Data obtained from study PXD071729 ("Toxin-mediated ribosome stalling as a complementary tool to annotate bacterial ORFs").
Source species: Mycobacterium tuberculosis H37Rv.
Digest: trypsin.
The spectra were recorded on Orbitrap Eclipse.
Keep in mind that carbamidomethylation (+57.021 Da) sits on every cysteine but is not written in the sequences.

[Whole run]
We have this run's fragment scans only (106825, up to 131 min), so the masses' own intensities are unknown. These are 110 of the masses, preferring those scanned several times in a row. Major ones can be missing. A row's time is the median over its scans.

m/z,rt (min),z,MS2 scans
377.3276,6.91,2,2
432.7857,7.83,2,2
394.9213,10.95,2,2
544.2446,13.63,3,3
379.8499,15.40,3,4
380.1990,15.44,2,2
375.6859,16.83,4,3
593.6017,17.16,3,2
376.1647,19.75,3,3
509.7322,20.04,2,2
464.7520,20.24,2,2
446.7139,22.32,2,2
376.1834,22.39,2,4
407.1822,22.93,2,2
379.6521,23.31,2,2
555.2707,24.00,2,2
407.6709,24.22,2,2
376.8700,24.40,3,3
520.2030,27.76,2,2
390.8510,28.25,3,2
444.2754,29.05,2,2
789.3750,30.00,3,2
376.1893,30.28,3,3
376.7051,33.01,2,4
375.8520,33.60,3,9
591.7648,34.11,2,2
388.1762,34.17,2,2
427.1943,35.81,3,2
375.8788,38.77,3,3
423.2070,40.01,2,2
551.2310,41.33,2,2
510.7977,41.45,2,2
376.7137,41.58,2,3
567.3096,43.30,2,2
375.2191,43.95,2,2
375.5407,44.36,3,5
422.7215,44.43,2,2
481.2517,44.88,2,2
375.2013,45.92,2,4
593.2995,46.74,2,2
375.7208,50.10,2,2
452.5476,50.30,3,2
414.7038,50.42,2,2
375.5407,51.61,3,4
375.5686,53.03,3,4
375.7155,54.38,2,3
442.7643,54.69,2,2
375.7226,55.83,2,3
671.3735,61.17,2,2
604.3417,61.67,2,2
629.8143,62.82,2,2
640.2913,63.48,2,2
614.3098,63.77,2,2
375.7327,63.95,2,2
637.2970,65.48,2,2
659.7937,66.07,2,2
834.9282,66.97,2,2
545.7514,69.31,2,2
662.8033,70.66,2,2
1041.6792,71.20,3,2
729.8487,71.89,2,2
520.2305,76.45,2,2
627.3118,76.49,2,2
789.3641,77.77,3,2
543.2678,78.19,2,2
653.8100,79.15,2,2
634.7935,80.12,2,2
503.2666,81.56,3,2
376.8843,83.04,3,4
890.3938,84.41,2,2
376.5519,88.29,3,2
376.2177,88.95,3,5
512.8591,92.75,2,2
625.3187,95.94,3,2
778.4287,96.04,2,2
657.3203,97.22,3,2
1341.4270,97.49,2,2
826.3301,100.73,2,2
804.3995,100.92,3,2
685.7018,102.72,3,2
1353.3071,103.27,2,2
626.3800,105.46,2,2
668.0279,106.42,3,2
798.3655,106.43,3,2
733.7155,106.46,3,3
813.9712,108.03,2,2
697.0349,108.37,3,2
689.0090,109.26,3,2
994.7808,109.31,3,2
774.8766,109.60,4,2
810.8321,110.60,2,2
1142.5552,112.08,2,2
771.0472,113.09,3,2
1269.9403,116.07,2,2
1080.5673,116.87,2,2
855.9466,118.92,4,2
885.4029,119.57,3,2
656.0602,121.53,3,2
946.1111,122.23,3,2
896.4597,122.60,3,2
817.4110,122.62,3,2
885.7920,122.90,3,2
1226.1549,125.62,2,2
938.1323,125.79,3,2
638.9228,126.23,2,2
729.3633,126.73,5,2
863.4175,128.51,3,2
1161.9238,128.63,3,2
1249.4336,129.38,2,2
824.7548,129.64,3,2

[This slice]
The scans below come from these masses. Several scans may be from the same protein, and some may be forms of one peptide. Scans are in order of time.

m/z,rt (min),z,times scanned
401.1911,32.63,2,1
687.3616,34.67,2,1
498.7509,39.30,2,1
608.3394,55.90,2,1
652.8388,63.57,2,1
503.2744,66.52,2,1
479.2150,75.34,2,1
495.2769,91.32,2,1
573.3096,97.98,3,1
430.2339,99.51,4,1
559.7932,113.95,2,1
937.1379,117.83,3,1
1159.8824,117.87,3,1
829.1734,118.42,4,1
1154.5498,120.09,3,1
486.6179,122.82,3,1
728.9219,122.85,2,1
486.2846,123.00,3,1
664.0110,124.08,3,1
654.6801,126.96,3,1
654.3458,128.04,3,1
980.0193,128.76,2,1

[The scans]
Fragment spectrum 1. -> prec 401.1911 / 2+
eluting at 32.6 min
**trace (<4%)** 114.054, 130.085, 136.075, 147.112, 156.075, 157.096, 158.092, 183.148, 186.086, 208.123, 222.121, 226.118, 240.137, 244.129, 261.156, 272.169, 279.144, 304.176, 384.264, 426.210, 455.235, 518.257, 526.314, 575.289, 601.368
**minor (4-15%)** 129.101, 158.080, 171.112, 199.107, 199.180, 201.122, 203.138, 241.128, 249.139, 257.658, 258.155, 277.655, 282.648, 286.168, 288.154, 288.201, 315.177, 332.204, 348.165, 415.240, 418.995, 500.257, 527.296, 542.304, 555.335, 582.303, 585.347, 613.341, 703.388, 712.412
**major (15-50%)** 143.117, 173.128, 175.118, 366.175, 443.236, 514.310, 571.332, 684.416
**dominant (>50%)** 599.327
Interpretation: EGPDDLR
How sure: 0.35
Fragment ions:
- 158.09: y1-NH3
- 175.12: y1
- 288.20: y2
- 518.26: y4

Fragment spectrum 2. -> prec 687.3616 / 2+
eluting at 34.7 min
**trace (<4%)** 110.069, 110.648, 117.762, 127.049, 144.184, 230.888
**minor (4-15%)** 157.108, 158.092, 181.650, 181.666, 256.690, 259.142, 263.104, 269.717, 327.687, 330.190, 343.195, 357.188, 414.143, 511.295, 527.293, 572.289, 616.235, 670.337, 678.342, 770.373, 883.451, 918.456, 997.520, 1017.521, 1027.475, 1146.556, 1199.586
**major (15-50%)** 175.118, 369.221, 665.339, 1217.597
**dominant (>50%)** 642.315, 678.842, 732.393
Interpretation: RAEVADQINTTR
How sure: 0.99
Fragment ions:
- 157.11: y1-H2O
- 158.09: y1-NH3
- 175.12: y1
- 259.14: y2-NH3
- 357.19: b3
- 527.29: b5
- 642.32: b6
- 678.34: precursor-H2O²⁺
- 678.84: precursor-NH3²⁺
- 732.39: y6
- 770.37: b7
- 883.45: b8
- 918.46: y8
- 997.52: b9
- 1017.52: y9
- 1146.56: y10
- 1199.59: b11
- 1217.60: y11

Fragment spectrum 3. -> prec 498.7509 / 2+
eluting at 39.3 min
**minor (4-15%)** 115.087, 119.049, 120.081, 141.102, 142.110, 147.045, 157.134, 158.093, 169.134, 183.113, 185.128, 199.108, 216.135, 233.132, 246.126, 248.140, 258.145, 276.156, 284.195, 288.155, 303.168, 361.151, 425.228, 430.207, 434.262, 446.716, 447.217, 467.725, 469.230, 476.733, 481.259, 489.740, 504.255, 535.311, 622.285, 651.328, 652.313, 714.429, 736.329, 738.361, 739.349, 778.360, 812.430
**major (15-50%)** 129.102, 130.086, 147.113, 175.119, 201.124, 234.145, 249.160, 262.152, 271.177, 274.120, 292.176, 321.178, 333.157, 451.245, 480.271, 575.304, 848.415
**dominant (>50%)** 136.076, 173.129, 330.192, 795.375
Interpretation: no confident match

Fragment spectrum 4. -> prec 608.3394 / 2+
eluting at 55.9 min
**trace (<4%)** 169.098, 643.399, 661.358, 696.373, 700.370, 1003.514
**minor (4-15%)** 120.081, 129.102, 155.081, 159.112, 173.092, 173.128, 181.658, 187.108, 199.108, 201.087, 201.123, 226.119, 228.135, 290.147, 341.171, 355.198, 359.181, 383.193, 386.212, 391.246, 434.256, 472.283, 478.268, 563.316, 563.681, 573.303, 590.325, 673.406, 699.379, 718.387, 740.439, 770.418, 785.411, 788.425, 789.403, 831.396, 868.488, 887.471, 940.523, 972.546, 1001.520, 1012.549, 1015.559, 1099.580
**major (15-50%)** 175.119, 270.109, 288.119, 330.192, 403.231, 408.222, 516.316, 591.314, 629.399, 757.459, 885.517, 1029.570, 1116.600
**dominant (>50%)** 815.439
Interpretation: VSGSQQIILDR
How sure: 0.99
Fragment ions:
- 159.11: a2
- 169.10: b2-H2O
- 175.12: y1
- 187.11: b2
- 226.12: b3-H2O
- 290.15: y2
- 403.23: y3
- 434.26: y7-H2O²⁺
- 478.27: y8-NH3²⁺
- 516.32: y4
- 629.40: y5
- 700.37: b7
- 757.46: y6
- 868.49: y7-NH3
- 885.52: y7
- 972.55: y8
- 1012.55: y9-NH3
- 1029.57: y9
- 1099.58: y10-NH3
- 1116.60: y10

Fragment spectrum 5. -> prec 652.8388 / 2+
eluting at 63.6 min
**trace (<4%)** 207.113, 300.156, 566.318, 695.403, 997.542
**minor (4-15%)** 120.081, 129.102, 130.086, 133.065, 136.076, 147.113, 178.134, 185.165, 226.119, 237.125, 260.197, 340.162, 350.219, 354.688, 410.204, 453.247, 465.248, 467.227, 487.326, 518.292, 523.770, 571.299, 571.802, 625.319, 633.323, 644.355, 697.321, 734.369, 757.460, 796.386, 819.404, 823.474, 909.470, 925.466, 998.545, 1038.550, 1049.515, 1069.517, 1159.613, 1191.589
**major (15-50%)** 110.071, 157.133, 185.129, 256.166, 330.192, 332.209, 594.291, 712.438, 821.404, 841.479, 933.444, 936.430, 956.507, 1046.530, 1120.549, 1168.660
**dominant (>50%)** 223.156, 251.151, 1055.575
Interpretation: LAALDSTDTLER
How sure: 0.99
Fragment ions:
- 157.13: a2
- 185.13: b2
- 256.17: b3
- 518.29: y4
- 633.32: y5
- 734.37: y6
- 821.40: y7
- 936.43: y8
- 1049.52: y9
- 1120.55: y10
- 1191.59: y11
Looks chimeric with: HLVDEPQNLIK/2 at m/z 653.36, with y1 147.11, b2 251.15, y2 260.20, b3 350.22, b4 465.25, y4 487.33, b5 594.29, y6 712.44, b7 819.40, y7 841.48, b8 933.44, y8 956.51, b9 1046.53, y9 1055.58, b10 1159.61, y10 1168.66

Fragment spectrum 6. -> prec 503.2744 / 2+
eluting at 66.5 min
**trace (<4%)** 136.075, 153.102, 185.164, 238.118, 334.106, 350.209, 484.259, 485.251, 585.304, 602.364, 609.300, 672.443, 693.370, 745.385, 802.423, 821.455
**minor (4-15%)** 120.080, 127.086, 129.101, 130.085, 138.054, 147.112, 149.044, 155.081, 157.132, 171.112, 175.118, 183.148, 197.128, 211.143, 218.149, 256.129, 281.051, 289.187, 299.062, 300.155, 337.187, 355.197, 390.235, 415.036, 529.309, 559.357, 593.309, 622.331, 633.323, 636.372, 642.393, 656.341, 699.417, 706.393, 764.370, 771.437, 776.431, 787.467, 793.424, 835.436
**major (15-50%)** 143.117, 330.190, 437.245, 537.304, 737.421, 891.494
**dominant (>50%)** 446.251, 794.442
Interpretation: GIELGTLM[Oxidation]R
How sure: 0.90
Fragment ions:
- 143.12: a2
- 153.10: b2-H2O
- 171.11: b2
- 175.12: y1
- 300.16: b3
- 529.31: y5-CH4SO
- 593.31: y5
- 642.39: y6-CH4SO
- 706.39: y6
- 771.44: y7-CH4SO
- 835.44: y7
Looks chimeric with: LPGTVFTAAK/2 at m/z 502.79, with y1 147.11, b2 211.14, y2 218.15, y3 289.19, y4 390.24, y5 537.30, y6 636.37, y7 737.42, y8 794.44, y9 891.49

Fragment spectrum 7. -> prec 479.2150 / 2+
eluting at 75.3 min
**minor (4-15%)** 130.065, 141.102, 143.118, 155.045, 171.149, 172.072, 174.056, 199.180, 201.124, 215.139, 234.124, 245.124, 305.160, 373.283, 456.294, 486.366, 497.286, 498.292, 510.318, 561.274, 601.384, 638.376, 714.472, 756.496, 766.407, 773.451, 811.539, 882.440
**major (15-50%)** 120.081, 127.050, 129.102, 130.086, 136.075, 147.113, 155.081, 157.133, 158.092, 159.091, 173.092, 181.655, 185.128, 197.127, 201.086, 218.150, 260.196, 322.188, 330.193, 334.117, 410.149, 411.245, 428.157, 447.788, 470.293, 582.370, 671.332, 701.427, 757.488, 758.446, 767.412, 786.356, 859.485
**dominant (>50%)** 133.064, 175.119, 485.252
Interpretation: GNDWYFR
How sure: 0.99
Fragment ions:
- 120.08: immonium F
- 136.08: immonium Y
- 155.05: b2-NH3
- 158.09: y1-NH3
- 159.09: immonium W
- 172.07: b2
- 175.12: y1
- 305.16: y2-NH3
- 322.19: y2
- 485.25: y3
- 671.33: y4
- 786.36: y5

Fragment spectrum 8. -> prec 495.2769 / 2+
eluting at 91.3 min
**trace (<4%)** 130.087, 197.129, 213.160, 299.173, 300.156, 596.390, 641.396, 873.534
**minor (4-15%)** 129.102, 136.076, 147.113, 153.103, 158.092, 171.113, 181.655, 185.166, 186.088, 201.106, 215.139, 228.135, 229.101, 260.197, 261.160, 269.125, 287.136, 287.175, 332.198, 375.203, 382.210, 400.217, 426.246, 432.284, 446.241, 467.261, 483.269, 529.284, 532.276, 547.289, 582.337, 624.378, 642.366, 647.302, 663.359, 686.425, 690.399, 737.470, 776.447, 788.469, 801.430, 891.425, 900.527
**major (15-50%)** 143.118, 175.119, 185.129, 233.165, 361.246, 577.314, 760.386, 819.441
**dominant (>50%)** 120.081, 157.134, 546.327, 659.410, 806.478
Relative to scan 6, the neutral mass is about 16.00 Da lighter. Shared peaks include scan 6's b2, b3 and y1. Moved by the same mass: scan 6's y5 to 577.31, y6 to 690.40, y7 to 819.44.
Interpretation: GIELGTLMR
How sure: 0.90
Fragment ions:
- 143.12: a2
- 153.10: b2-H2O
- 158.09: y1-NH3
- 171.11: b2
- 175.12: y1
- 300.16: b3
- 577.31: y5
- 690.40: y6
- 801.43: y7-H2O
- 819.44: y7
Looks chimeric with: ALFINATLK/2 at m/z 495.80, with y1 147.11, b2 185.13, y2 260.20, b3 332.20, y3 361.25, y4 432.28, y5 546.33, y6 659.41, y7 806.48

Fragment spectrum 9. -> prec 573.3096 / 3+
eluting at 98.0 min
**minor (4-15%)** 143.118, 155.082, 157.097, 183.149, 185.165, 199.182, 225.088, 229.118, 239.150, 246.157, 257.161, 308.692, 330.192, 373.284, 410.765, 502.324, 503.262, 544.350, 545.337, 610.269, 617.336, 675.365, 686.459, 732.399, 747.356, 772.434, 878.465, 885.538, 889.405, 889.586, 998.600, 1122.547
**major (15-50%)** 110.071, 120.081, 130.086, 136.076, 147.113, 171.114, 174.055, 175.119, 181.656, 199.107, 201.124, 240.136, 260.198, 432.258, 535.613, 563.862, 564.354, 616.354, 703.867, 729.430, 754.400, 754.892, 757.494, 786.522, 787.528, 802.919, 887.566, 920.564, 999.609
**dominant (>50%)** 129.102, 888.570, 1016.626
Interpretation: LPTGVKDEFDALKER
How sure: 0.99
Fragment ions:
- 120.08: immonium F
- 175.12: y1
- 183.15: a2
- 308.69: y5²⁺
- 432.26: y3
- 503.26: y13³⁺
- 535.61: y14³⁺
- 545.34: y4
- 675.37: y11²⁺
- 703.87: y12²⁺
- 754.40: y13²⁺
- 802.92: y14²⁺
- 878.47: y7
- 1122.55: y9

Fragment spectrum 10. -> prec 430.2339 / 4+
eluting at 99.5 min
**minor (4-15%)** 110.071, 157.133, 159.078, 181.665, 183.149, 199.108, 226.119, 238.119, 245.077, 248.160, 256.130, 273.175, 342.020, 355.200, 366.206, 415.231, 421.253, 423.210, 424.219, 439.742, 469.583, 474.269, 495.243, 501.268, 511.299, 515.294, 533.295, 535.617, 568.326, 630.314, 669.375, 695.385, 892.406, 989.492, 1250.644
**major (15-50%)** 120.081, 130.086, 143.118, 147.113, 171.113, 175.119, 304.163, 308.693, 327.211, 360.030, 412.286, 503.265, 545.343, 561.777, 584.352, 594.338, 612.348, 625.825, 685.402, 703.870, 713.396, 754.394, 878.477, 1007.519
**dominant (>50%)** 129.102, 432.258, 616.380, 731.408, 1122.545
The same neutral mass as scan 9, at another charge, but 2 min later. Shared peaks include scan 9's y4, y5²⁺, y7, y9, y12²⁺, y13²⁺, y13³⁺ and y14³⁺.
Interpretation: LPTGVKDEFDALKER
How sure: 0.99
Fragment ions:
- 120.08: immonium F
- 159.08: internal TG
- 171.11: internal PT-CO
- 175.12: y1
- 183.15: a2
- 199.11: internal PT
- 238.12: internal PTG-H2O
- 245.08: internal DE
- 256.13: internal PTG
- 273.18: y4²⁺
- 304.16: y2
- 308.69: y5²⁺
- 355.20: internal PTGV
- 366.21: y6²⁺
- 415.23: y3-NH3
- 432.26: y3
- 439.74: y7²⁺
- 469.58: y12³⁺
- 503.27: y13³⁺
- 535.62: y14³⁺
- 545.34: y4
- 561.78: y9²⁺
- 616.38: y5
- 625.83: y10²⁺
- 703.87: y12²⁺
- 713.40: y6-H2O
- 731.41: y6
- 754.39: y13²⁺
- 878.48: y7
- 1007.52: y8
- 1122.55: y9
- 1250.64: y10

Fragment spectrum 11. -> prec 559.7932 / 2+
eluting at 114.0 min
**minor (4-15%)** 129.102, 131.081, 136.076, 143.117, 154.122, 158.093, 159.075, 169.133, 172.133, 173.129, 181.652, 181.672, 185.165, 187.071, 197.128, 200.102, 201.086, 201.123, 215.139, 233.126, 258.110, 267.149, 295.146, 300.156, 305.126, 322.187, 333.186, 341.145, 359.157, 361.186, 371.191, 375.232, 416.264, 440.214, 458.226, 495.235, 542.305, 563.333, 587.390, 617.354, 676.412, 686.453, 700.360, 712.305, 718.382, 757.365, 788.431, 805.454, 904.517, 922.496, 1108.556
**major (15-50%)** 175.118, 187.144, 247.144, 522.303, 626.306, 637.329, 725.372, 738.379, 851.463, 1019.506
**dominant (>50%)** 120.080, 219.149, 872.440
Interpretation: VFFVNW[Trp->Kynurenin]FR
How sure: 0.90
Fragment ions:
- 120.08: immonium F
- 158.09: y1-NH3
- 175.12: y1
- 219.15: a2
- 247.14: b2
- 267.15: internal FF-CO
- 295.15: internal FF
- 305.13: internal NW[Trp->Kynurenin]
- 322.19: y2
- 361.19: internal FVN
- 495.24: y3-NH3
- 626.31: y4
- 725.37: y5
- 872.44: y6
- 1019.51: y7

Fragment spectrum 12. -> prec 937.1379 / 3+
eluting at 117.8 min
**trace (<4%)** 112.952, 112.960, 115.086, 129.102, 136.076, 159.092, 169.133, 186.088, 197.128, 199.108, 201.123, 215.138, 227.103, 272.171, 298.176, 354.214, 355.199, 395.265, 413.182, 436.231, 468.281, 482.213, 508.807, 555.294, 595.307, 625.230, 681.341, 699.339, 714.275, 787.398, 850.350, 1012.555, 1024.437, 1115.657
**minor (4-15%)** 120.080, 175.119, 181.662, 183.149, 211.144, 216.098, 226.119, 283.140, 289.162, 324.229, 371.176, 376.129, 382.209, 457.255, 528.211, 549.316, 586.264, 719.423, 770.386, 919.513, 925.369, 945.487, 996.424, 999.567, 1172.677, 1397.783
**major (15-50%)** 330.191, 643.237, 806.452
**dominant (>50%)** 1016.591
Interpretation: SQCPILAPEWDDPQGVPISGILFGGR
How sure: 0.99
Fragment ions:
- 120.08: immonium F
- 159.09: immonium W
- 169.13: internal VP-CO
- 175.12: y1
- 183.15: internal PI-CO
- 186.09: internal QG
- 197.13: internal VP
- 199.11: internal PE-CO
- 201.12: internal IS
- 211.14: internal PI
- 216.10: b2
- 226.12: internal PQ
- 227.10: internal PE
- 283.14: internal PQG
- 289.16: y3
- 298.18: internal PIS
- 324.23: internal PIL
- 355.20: internal PISG
- 371.18: internal CPI
- 376.13: b3
- 382.21: internal PQGV
- 395.27: internal PILA
- 413.18: internal PEW
- 436.23: y4
- 468.28: internal PISGI
- 528.21: internal PEWD
- 549.32: y5
- 586.26: b5
- 643.24: internal PEWDD
- 681.34: b6-H2O
- 699.34: b6
- 719.42: y7
- 770.39: b7
- 806.45: y8
- 999.57: y10-NH3
- 1016.59: y10
- 1115.66: y11
- 1172.68: y12
- 1397.78: y14

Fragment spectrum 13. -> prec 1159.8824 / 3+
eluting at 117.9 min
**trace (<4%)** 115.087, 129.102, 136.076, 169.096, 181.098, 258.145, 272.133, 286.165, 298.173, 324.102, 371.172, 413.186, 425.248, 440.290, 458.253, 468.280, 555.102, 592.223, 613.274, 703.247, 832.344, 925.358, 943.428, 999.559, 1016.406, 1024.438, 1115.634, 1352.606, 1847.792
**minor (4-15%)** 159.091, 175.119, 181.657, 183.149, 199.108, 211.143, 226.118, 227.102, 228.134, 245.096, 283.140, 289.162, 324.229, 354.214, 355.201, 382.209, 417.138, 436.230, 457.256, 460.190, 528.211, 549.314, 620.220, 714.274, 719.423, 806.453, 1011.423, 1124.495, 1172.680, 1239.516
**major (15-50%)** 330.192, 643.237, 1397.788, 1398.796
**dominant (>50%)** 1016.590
Against scan 12, the neutral mass is about 668.23 Da heavier. Shared peaks include scan 12's y3, y4, y5, y7, y8, y10, y12 and y14.
Interpretation: YCTPM[Oxidation]SQCPILAPEWDDPQGVPISGILFGGR
How sure: 0.90
Fragment ions:
- 136.08: immonium Y
- 159.09: immonium W
- 175.12: y1
- 258.15: internal ISG
- 272.13: y3-NH3
- 283.14: internal PQG
- 289.16: y3
- 324.10: b2
- 324.23: internal PIL
- 371.17: internal CPI
- 382.21: internal PQGV
- 417.14: internal WDD
- 436.23: y4
- 460.19: internal PM[Oxidation]SQ
- 468.28: internal PISGI
- 528.21: internal PEWD
- 549.31: y5
- 620.22: internal PM[Oxidation]SQC
- 643.24: internal PEWDD
- 719.42: y7
- 806.45: y8
- 999.56: y10-NH3
- 1016.59: y10
- 1172.68: y12
- 1397.79: y14
- 1398.80: y14 iso1

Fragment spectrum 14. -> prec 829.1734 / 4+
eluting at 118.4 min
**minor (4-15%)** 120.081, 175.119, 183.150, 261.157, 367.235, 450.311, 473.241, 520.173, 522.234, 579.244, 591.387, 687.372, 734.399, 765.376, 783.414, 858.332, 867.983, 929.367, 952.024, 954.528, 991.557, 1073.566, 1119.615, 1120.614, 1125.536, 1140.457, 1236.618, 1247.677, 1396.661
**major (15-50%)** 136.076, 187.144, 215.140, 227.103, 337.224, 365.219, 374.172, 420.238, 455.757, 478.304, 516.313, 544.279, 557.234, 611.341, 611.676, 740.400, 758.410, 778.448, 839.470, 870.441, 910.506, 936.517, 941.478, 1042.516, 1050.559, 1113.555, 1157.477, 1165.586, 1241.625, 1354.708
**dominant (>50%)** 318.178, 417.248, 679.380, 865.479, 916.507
Interpretation: unassigned
A peptide near this m/z would explain some peaks: LTPEFVAPVVAYLCTEECADNASVYVVGGGK/4 at m/z 829.65, with b2 215.14, y3 261.16, y4 318.18, y5 417.25, y6 516.31, y7 679.38, b6 687.37, b7 758.41, y8 778.45, y9 865.48, y10 936.52, b9 954.53, y11 1050.56, y12 1165.59, y13 1236.62, y14 1396.66

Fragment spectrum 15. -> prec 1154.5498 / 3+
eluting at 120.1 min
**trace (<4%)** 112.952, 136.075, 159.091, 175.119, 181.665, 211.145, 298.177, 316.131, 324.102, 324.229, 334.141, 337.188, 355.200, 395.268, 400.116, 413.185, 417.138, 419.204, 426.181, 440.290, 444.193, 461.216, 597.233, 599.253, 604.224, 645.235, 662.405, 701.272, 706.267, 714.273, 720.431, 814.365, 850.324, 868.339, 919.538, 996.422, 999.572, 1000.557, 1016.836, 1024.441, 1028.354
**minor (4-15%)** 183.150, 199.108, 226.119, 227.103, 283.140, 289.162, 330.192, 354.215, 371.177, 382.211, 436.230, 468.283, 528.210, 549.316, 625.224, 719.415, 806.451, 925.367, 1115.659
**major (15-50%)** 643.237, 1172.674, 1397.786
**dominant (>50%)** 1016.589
Relative to scan 13, this peptide measures about 16.00 Da lighter. Shared peaks include that scan's y3, y4, y5, y7, y8, y10, y12 and y14.
Interpretation: YCTPMSQCPILAPEWDDPQGVPISGILFGGR
How sure: 0.99
Fragment ions:
- 136.08: immonium Y
- 159.09: immonium W
- 175.12: y1
- 183.15: internal PI-CO
- 199.11: internal TP
- 211.15: internal PI
- 226.12: internal PQ
- 227.10: internal PE
- 283.14: internal PQG
- 289.16: y3
- 298.18: internal PIS
- 316.13: internal EW
- 324.10: b2
- 324.23: internal PIL
- 355.20: internal PISG
- 371.18: internal CPI
- 382.21: internal PQGV
- 395.27: internal PILA
- 413.19: internal PEW
- 417.14: internal WDD
- 419.20: y4-NH3
- 436.23: y4
- 444.19: internal PMSQ
- 468.28: internal PISGI
- 528.21: internal PEWD
- 549.32: y5
- 604.22: internal PMSQC
- 643.24: internal PEWDD
- 662.41: y6
- 701.27: internal PMSQCP
- 719.42: y7
- 806.45: y8
- 850.32: b7-H2O
- 868.34: b7
- 919.54: y9
- 999.57: y10-NH3
- 1016.59: y10
- 1028.35: b8
- 1115.66: y11
- 1172.67: y12
- 1397.79: y14

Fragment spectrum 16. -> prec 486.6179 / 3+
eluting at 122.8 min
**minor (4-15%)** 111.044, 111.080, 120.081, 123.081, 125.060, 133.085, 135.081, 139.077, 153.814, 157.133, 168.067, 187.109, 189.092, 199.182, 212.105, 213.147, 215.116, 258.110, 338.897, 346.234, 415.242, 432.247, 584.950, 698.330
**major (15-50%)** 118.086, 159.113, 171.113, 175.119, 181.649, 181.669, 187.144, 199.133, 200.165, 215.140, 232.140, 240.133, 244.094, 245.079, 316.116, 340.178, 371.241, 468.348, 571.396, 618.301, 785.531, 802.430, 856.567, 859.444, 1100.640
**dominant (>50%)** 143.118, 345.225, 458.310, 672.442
Interpretation: GLSVDEAITLLLGR as its M+1 isotope
How sure: 0.99
Fragment ions:
- 143.12: a2
- 159.11: internal SV-CO
- 171.11: b2
- 175.12: y1
- 187.11: internal SV
- 187.14: internal IT-CO
- 215.12: y2-NH3
- 215.14: internal IT
- 232.14: y2
- 240.13: b3-H2O
- 245.08: internal DE
- 316.12: internal DEA
- 345.23: y3
- 458.31: y4
- 571.40: y5
- 672.44: y6
- 785.53: y7
- 856.57: y8
- 1100.64: y10

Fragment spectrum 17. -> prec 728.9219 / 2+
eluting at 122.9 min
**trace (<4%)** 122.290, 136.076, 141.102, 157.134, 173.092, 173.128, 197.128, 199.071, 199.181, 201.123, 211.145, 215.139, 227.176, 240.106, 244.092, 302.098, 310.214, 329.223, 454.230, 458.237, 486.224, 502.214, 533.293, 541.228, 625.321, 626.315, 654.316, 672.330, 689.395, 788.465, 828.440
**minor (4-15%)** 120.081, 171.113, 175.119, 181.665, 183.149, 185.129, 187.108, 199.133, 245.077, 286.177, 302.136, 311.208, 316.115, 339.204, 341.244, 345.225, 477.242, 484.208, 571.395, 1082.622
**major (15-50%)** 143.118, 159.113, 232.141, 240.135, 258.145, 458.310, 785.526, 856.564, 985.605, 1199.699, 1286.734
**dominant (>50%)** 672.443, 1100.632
Interpretation: GLSVDEAITLLLGR
How sure: 0.99
Fragment ions:
- 143.12: a2
- 157.13: internal AI-CO
- 159.11: internal SV-CO
- 171.11: b2
- 173.13: internal LS-CO
- 175.12: y1
- 185.13: internal AI
- 187.11: internal SV
- 197.13: internal IT-H2O
- 199.18: internal LL-CO
- 201.12: internal LS
- 215.14: internal IT
- 227.18: internal LL
- 232.14: y2
- 240.14: b3-H2O
- 245.08: internal DE
- 258.15: b3
- 286.18: internal AIT
- 302.14: internal SVD
- 316.12: internal DEA
- 339.20: b4-H2O
- 345.23: y3
- 454.23: b5-H2O
- 458.31: y4
- 571.40: y5
- 654.32: b7-H2O
- 672.44: y6
- 785.53: y7
- 856.56: y8
- 985.61: y9
- 1082.62: y10-H2O
- 1100.63: y10
- 1199.70: y11
- 1286.73: y12

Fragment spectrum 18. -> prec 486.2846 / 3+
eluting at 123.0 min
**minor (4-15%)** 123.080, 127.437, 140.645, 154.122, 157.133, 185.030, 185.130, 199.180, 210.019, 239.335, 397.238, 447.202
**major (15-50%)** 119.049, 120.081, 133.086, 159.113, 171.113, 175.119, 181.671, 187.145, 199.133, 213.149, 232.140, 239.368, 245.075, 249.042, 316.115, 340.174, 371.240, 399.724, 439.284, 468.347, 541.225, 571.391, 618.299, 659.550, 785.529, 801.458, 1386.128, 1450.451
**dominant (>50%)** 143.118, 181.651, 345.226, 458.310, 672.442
Same neutral mass as scan 17, in a different charge state and at about the same time. Recurring here: that scan's b2, y1, y2, y3, y4, y5, y6 and y7.
Interpretation: GLSVDEAITLLLGR
How sure: 0.99
Fragment ions:
- 143.12: a2
- 157.13: internal AI-CO
- 171.11: b2
- 175.12: y1
- 185.13: internal AI
- 232.14: y2
- 245.08: internal DE
- 316.12: internal DEA
- 345.23: y3
- 458.31: y4
- 571.39: y5
- 672.44: y6
- 785.53: y7

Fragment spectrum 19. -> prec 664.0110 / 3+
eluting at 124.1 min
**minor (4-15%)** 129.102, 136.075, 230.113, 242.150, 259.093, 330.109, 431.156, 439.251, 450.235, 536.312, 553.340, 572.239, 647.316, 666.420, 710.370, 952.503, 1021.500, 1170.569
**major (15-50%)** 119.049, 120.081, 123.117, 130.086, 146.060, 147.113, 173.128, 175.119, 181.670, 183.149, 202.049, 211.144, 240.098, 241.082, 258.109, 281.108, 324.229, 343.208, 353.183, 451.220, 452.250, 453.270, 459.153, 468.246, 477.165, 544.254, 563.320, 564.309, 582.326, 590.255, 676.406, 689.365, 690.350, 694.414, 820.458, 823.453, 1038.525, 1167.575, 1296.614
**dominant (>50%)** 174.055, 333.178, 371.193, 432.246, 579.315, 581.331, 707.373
Interpretation: QELPLIEEW[Dioxidation]LQFVGEK
How sure: 0.90
Fragment ions:
- 120.08: immonium F
- 129.10: y1-H2O
- 130.09: y1-NH3
- 147.11: y1
- 183.15: internal LP-CO
- 211.14: internal LP
- 230.11: a2
- 240.10: b2-H2O
- 241.08: b2-NH3
- 242.15: internal LQ
- 258.11: b2
- 259.09: internal EE
- 324.23: internal LPL
- 333.18: y3
- 353.18: b3-H2O
- 371.19: b3
- 432.25: y4
- 450.24: b4-H2O
- 451.22: b4-NH3
- 453.27: internal ELPL
- 459.15: internal EEW[Dioxidation]-H2O
- 468.25: b4
- 477.17: internal EEW[Dioxidation]
- 563.32: b5-H2O
- 564.31: b5-NH3
- 579.32: y5
- 581.33: b5
- 666.42: a6
- 676.41: b6-H2O
- 689.37: y6-H2O
- 690.35: y6-NH3
- 694.41: b6
- 707.37: y6
- 820.46: y7
- 823.45: b7
- 952.50: b8
- 1021.50: y8-NH3
- 1038.53: y8
- 1167.58: y9
- 1170.57: b9
- 1296.61: y10

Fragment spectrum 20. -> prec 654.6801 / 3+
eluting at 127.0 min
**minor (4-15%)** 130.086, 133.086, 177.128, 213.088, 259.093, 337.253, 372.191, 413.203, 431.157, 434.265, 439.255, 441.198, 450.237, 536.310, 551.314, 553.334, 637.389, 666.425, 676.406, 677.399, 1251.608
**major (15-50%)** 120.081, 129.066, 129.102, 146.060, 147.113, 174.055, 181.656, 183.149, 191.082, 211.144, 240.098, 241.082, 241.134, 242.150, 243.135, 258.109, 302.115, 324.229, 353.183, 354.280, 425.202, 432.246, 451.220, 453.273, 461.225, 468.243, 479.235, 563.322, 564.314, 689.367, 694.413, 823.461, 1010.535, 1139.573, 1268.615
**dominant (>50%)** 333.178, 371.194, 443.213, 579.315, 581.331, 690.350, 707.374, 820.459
Against scan 19, the neutral mass is about 27.99 Da lighter. Recurring here: scan 19's b6, b7, y1, y3, y4, y5, y6 and y7. Shifted by that mass: that scan's y8 to 1010.54, y9 to 1139.57, y10 to 1268.62.
Interpretation: QELPLIEEW[Trp->Kynurenin]LQFVGEK
How sure: 0.90
Fragment ions:
- 120.08: immonium F
- 129.10: y1-H2O
- 130.09: y1-NH3
- 147.11: y1
- 183.15: internal LP-CO
- 211.14: internal LP
- 240.10: b2-H2O
- 241.08: b2-NH3
- 242.15: internal LQ
- 243.14: internal EL
- 258.11: b2
- 259.09: internal EE
- 324.23: internal LPL
- 333.18: y3
- 353.18: b3-H2O
- 371.19: b3
- 432.25: y4
- 450.24: b4-H2O
- 451.22: b4-NH3
- 453.27: internal ELPL
- 468.24: b4
- 553.33: a5
- 563.32: b5-H2O
- 579.32: y5
- 581.33: b5
- 676.41: b6-H2O
- 689.37: y6-H2O
- 690.35: y6-NH3
- 694.41: b6
- 707.37: y6
- 820.46: y7
- 823.46: b7
- 1010.54: y8
- 1139.57: y9
- 1268.62: y10

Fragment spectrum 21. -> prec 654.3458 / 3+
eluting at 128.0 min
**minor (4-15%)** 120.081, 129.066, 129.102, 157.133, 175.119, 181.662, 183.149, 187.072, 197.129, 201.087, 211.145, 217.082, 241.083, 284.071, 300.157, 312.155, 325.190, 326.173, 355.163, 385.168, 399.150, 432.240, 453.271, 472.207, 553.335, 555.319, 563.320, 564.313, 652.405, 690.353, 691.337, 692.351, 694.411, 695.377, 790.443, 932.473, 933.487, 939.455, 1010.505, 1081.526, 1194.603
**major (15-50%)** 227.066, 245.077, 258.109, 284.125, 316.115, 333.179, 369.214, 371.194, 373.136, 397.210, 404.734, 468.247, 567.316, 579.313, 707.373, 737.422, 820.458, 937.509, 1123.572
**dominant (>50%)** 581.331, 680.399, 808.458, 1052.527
Interpretation: QELPLIEEWLQFVGEK as its M+3 isotope
How sure: 0.90
Fragment ions:
- 120.08: immonium F
- 129.10: y1-H2O
- 241.08: b2-NH3
- 258.11: b2
- 333.18: y3
- 371.19: b3
- 432.24: y4
- 453.27: internal ELPL
- 468.25: b4
- 553.34: a5
- 563.32: b5-H2O
- 579.31: y5
- 581.33: b5
- 690.35: y6-NH3
- 694.41: b6
- 707.37: y6
- 820.46: y7

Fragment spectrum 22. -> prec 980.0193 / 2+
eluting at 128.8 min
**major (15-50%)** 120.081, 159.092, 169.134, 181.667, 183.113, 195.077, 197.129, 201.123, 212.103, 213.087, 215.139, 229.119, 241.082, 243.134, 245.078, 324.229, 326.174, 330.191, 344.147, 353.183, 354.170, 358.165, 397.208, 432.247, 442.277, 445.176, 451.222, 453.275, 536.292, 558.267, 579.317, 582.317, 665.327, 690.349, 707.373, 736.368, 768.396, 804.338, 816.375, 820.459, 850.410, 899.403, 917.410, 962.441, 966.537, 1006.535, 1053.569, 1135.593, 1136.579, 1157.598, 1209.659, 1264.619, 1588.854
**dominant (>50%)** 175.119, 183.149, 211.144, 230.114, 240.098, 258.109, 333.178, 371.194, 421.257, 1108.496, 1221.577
Interpretation: QELPLIEEWLQFVGEK as its M+1 isotope
How sure: 0.99
Fragment ions:
- 120.08: immonium F
- 159.09: immonium W
- 230.11: a2
- 240.10: b2-H2O
- 241.08: b2-NH3
- 258.11: b2
- 324.23: internal LPL
- 333.18: y3
- 353.18: b3-H2O
- 354.17: b3-NH3
- 371.19: b3
- 432.25: y4
- 445.18: internal EEW
- 451.22: b4-NH3
- 453.28: internal ELPL
- 579.32: y5
- 582.32: internal PLIEE
- 690.35: y6-NH3
- 707.37: y6
- 768.40: internal PLIEEW
- 820.46: y7
- 1006.54: y8
- 1135.59: y9
- 1264.62: y10

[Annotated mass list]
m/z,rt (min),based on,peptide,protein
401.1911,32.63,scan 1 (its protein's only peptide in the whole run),EGPDDLR (only a guess),"orfB, if the peptide is right (rests on one peptide)"
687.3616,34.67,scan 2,RAEVADQINTTR,gpsA2
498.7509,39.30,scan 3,unassigned,-
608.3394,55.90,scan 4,VSGSQQIILDR,Rv1823
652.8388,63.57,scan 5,LAALDSTDTLER,vapB49
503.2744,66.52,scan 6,GIELGTLM[Oxidation]R,gpsA2
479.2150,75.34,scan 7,GNDWYFR,pckG
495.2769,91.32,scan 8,GIELGTLMR,gpsA2
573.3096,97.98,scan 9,LPTGVKDEFDALKER,pckG
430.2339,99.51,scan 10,LPTGVKDEFDALKER,pckG
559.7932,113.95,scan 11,VFFVNW[Trp->Kynurenin]FR,pckG
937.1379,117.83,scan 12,SQCPILAPEWDDPQGVPISGILFGGR,pckG
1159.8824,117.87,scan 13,YCTPM[Oxidation]SQCPILAPEWDDPQGVPISGILFGGR,pckG
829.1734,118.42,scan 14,unassigned,-
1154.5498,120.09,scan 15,YCTPMSQCPILAPEWDDPQGVPISGILFGGR,pckG
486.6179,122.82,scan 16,GLSVDEAITLLLGR as its M+1 isotope,gpsA2
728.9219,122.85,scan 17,GLSVDEAITLLLGR,gpsA2
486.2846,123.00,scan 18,GLSVDEAITLLLGR,gpsA2
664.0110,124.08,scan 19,QELPLIEEW[Dioxidation]LQFVGEK,pckG
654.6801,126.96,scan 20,QELPLIEEW[Trp->Kynurenin]LQFVGEK,pckG
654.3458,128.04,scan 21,QELPLIEEWLQFVGEK as its M+3 isotope,pckG
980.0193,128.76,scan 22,QELPLIEEWLQFVGEK as its M+1 isotope,pckG

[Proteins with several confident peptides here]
- Scans 2, 6, 8, 16, 17 and 18: 3 peptides of Glycerol-3-phosphate dehydrogenase [NAD(P)+] 2 (gpsA2, P9WN77). These scans cover residues 37-48, 111-119 and 316-329 of its 334 residues.
- Scans 7, 9, 10, 11, 12, 13, 15, 19, 20, 21 and 22: 6 peptides of Phosphoenolpyruvate carboxykinase [GTP] (pckG, P9WIH3). These scans cover residues 371-377, 390-420, 496-503 and 574-604 of its 606 residues.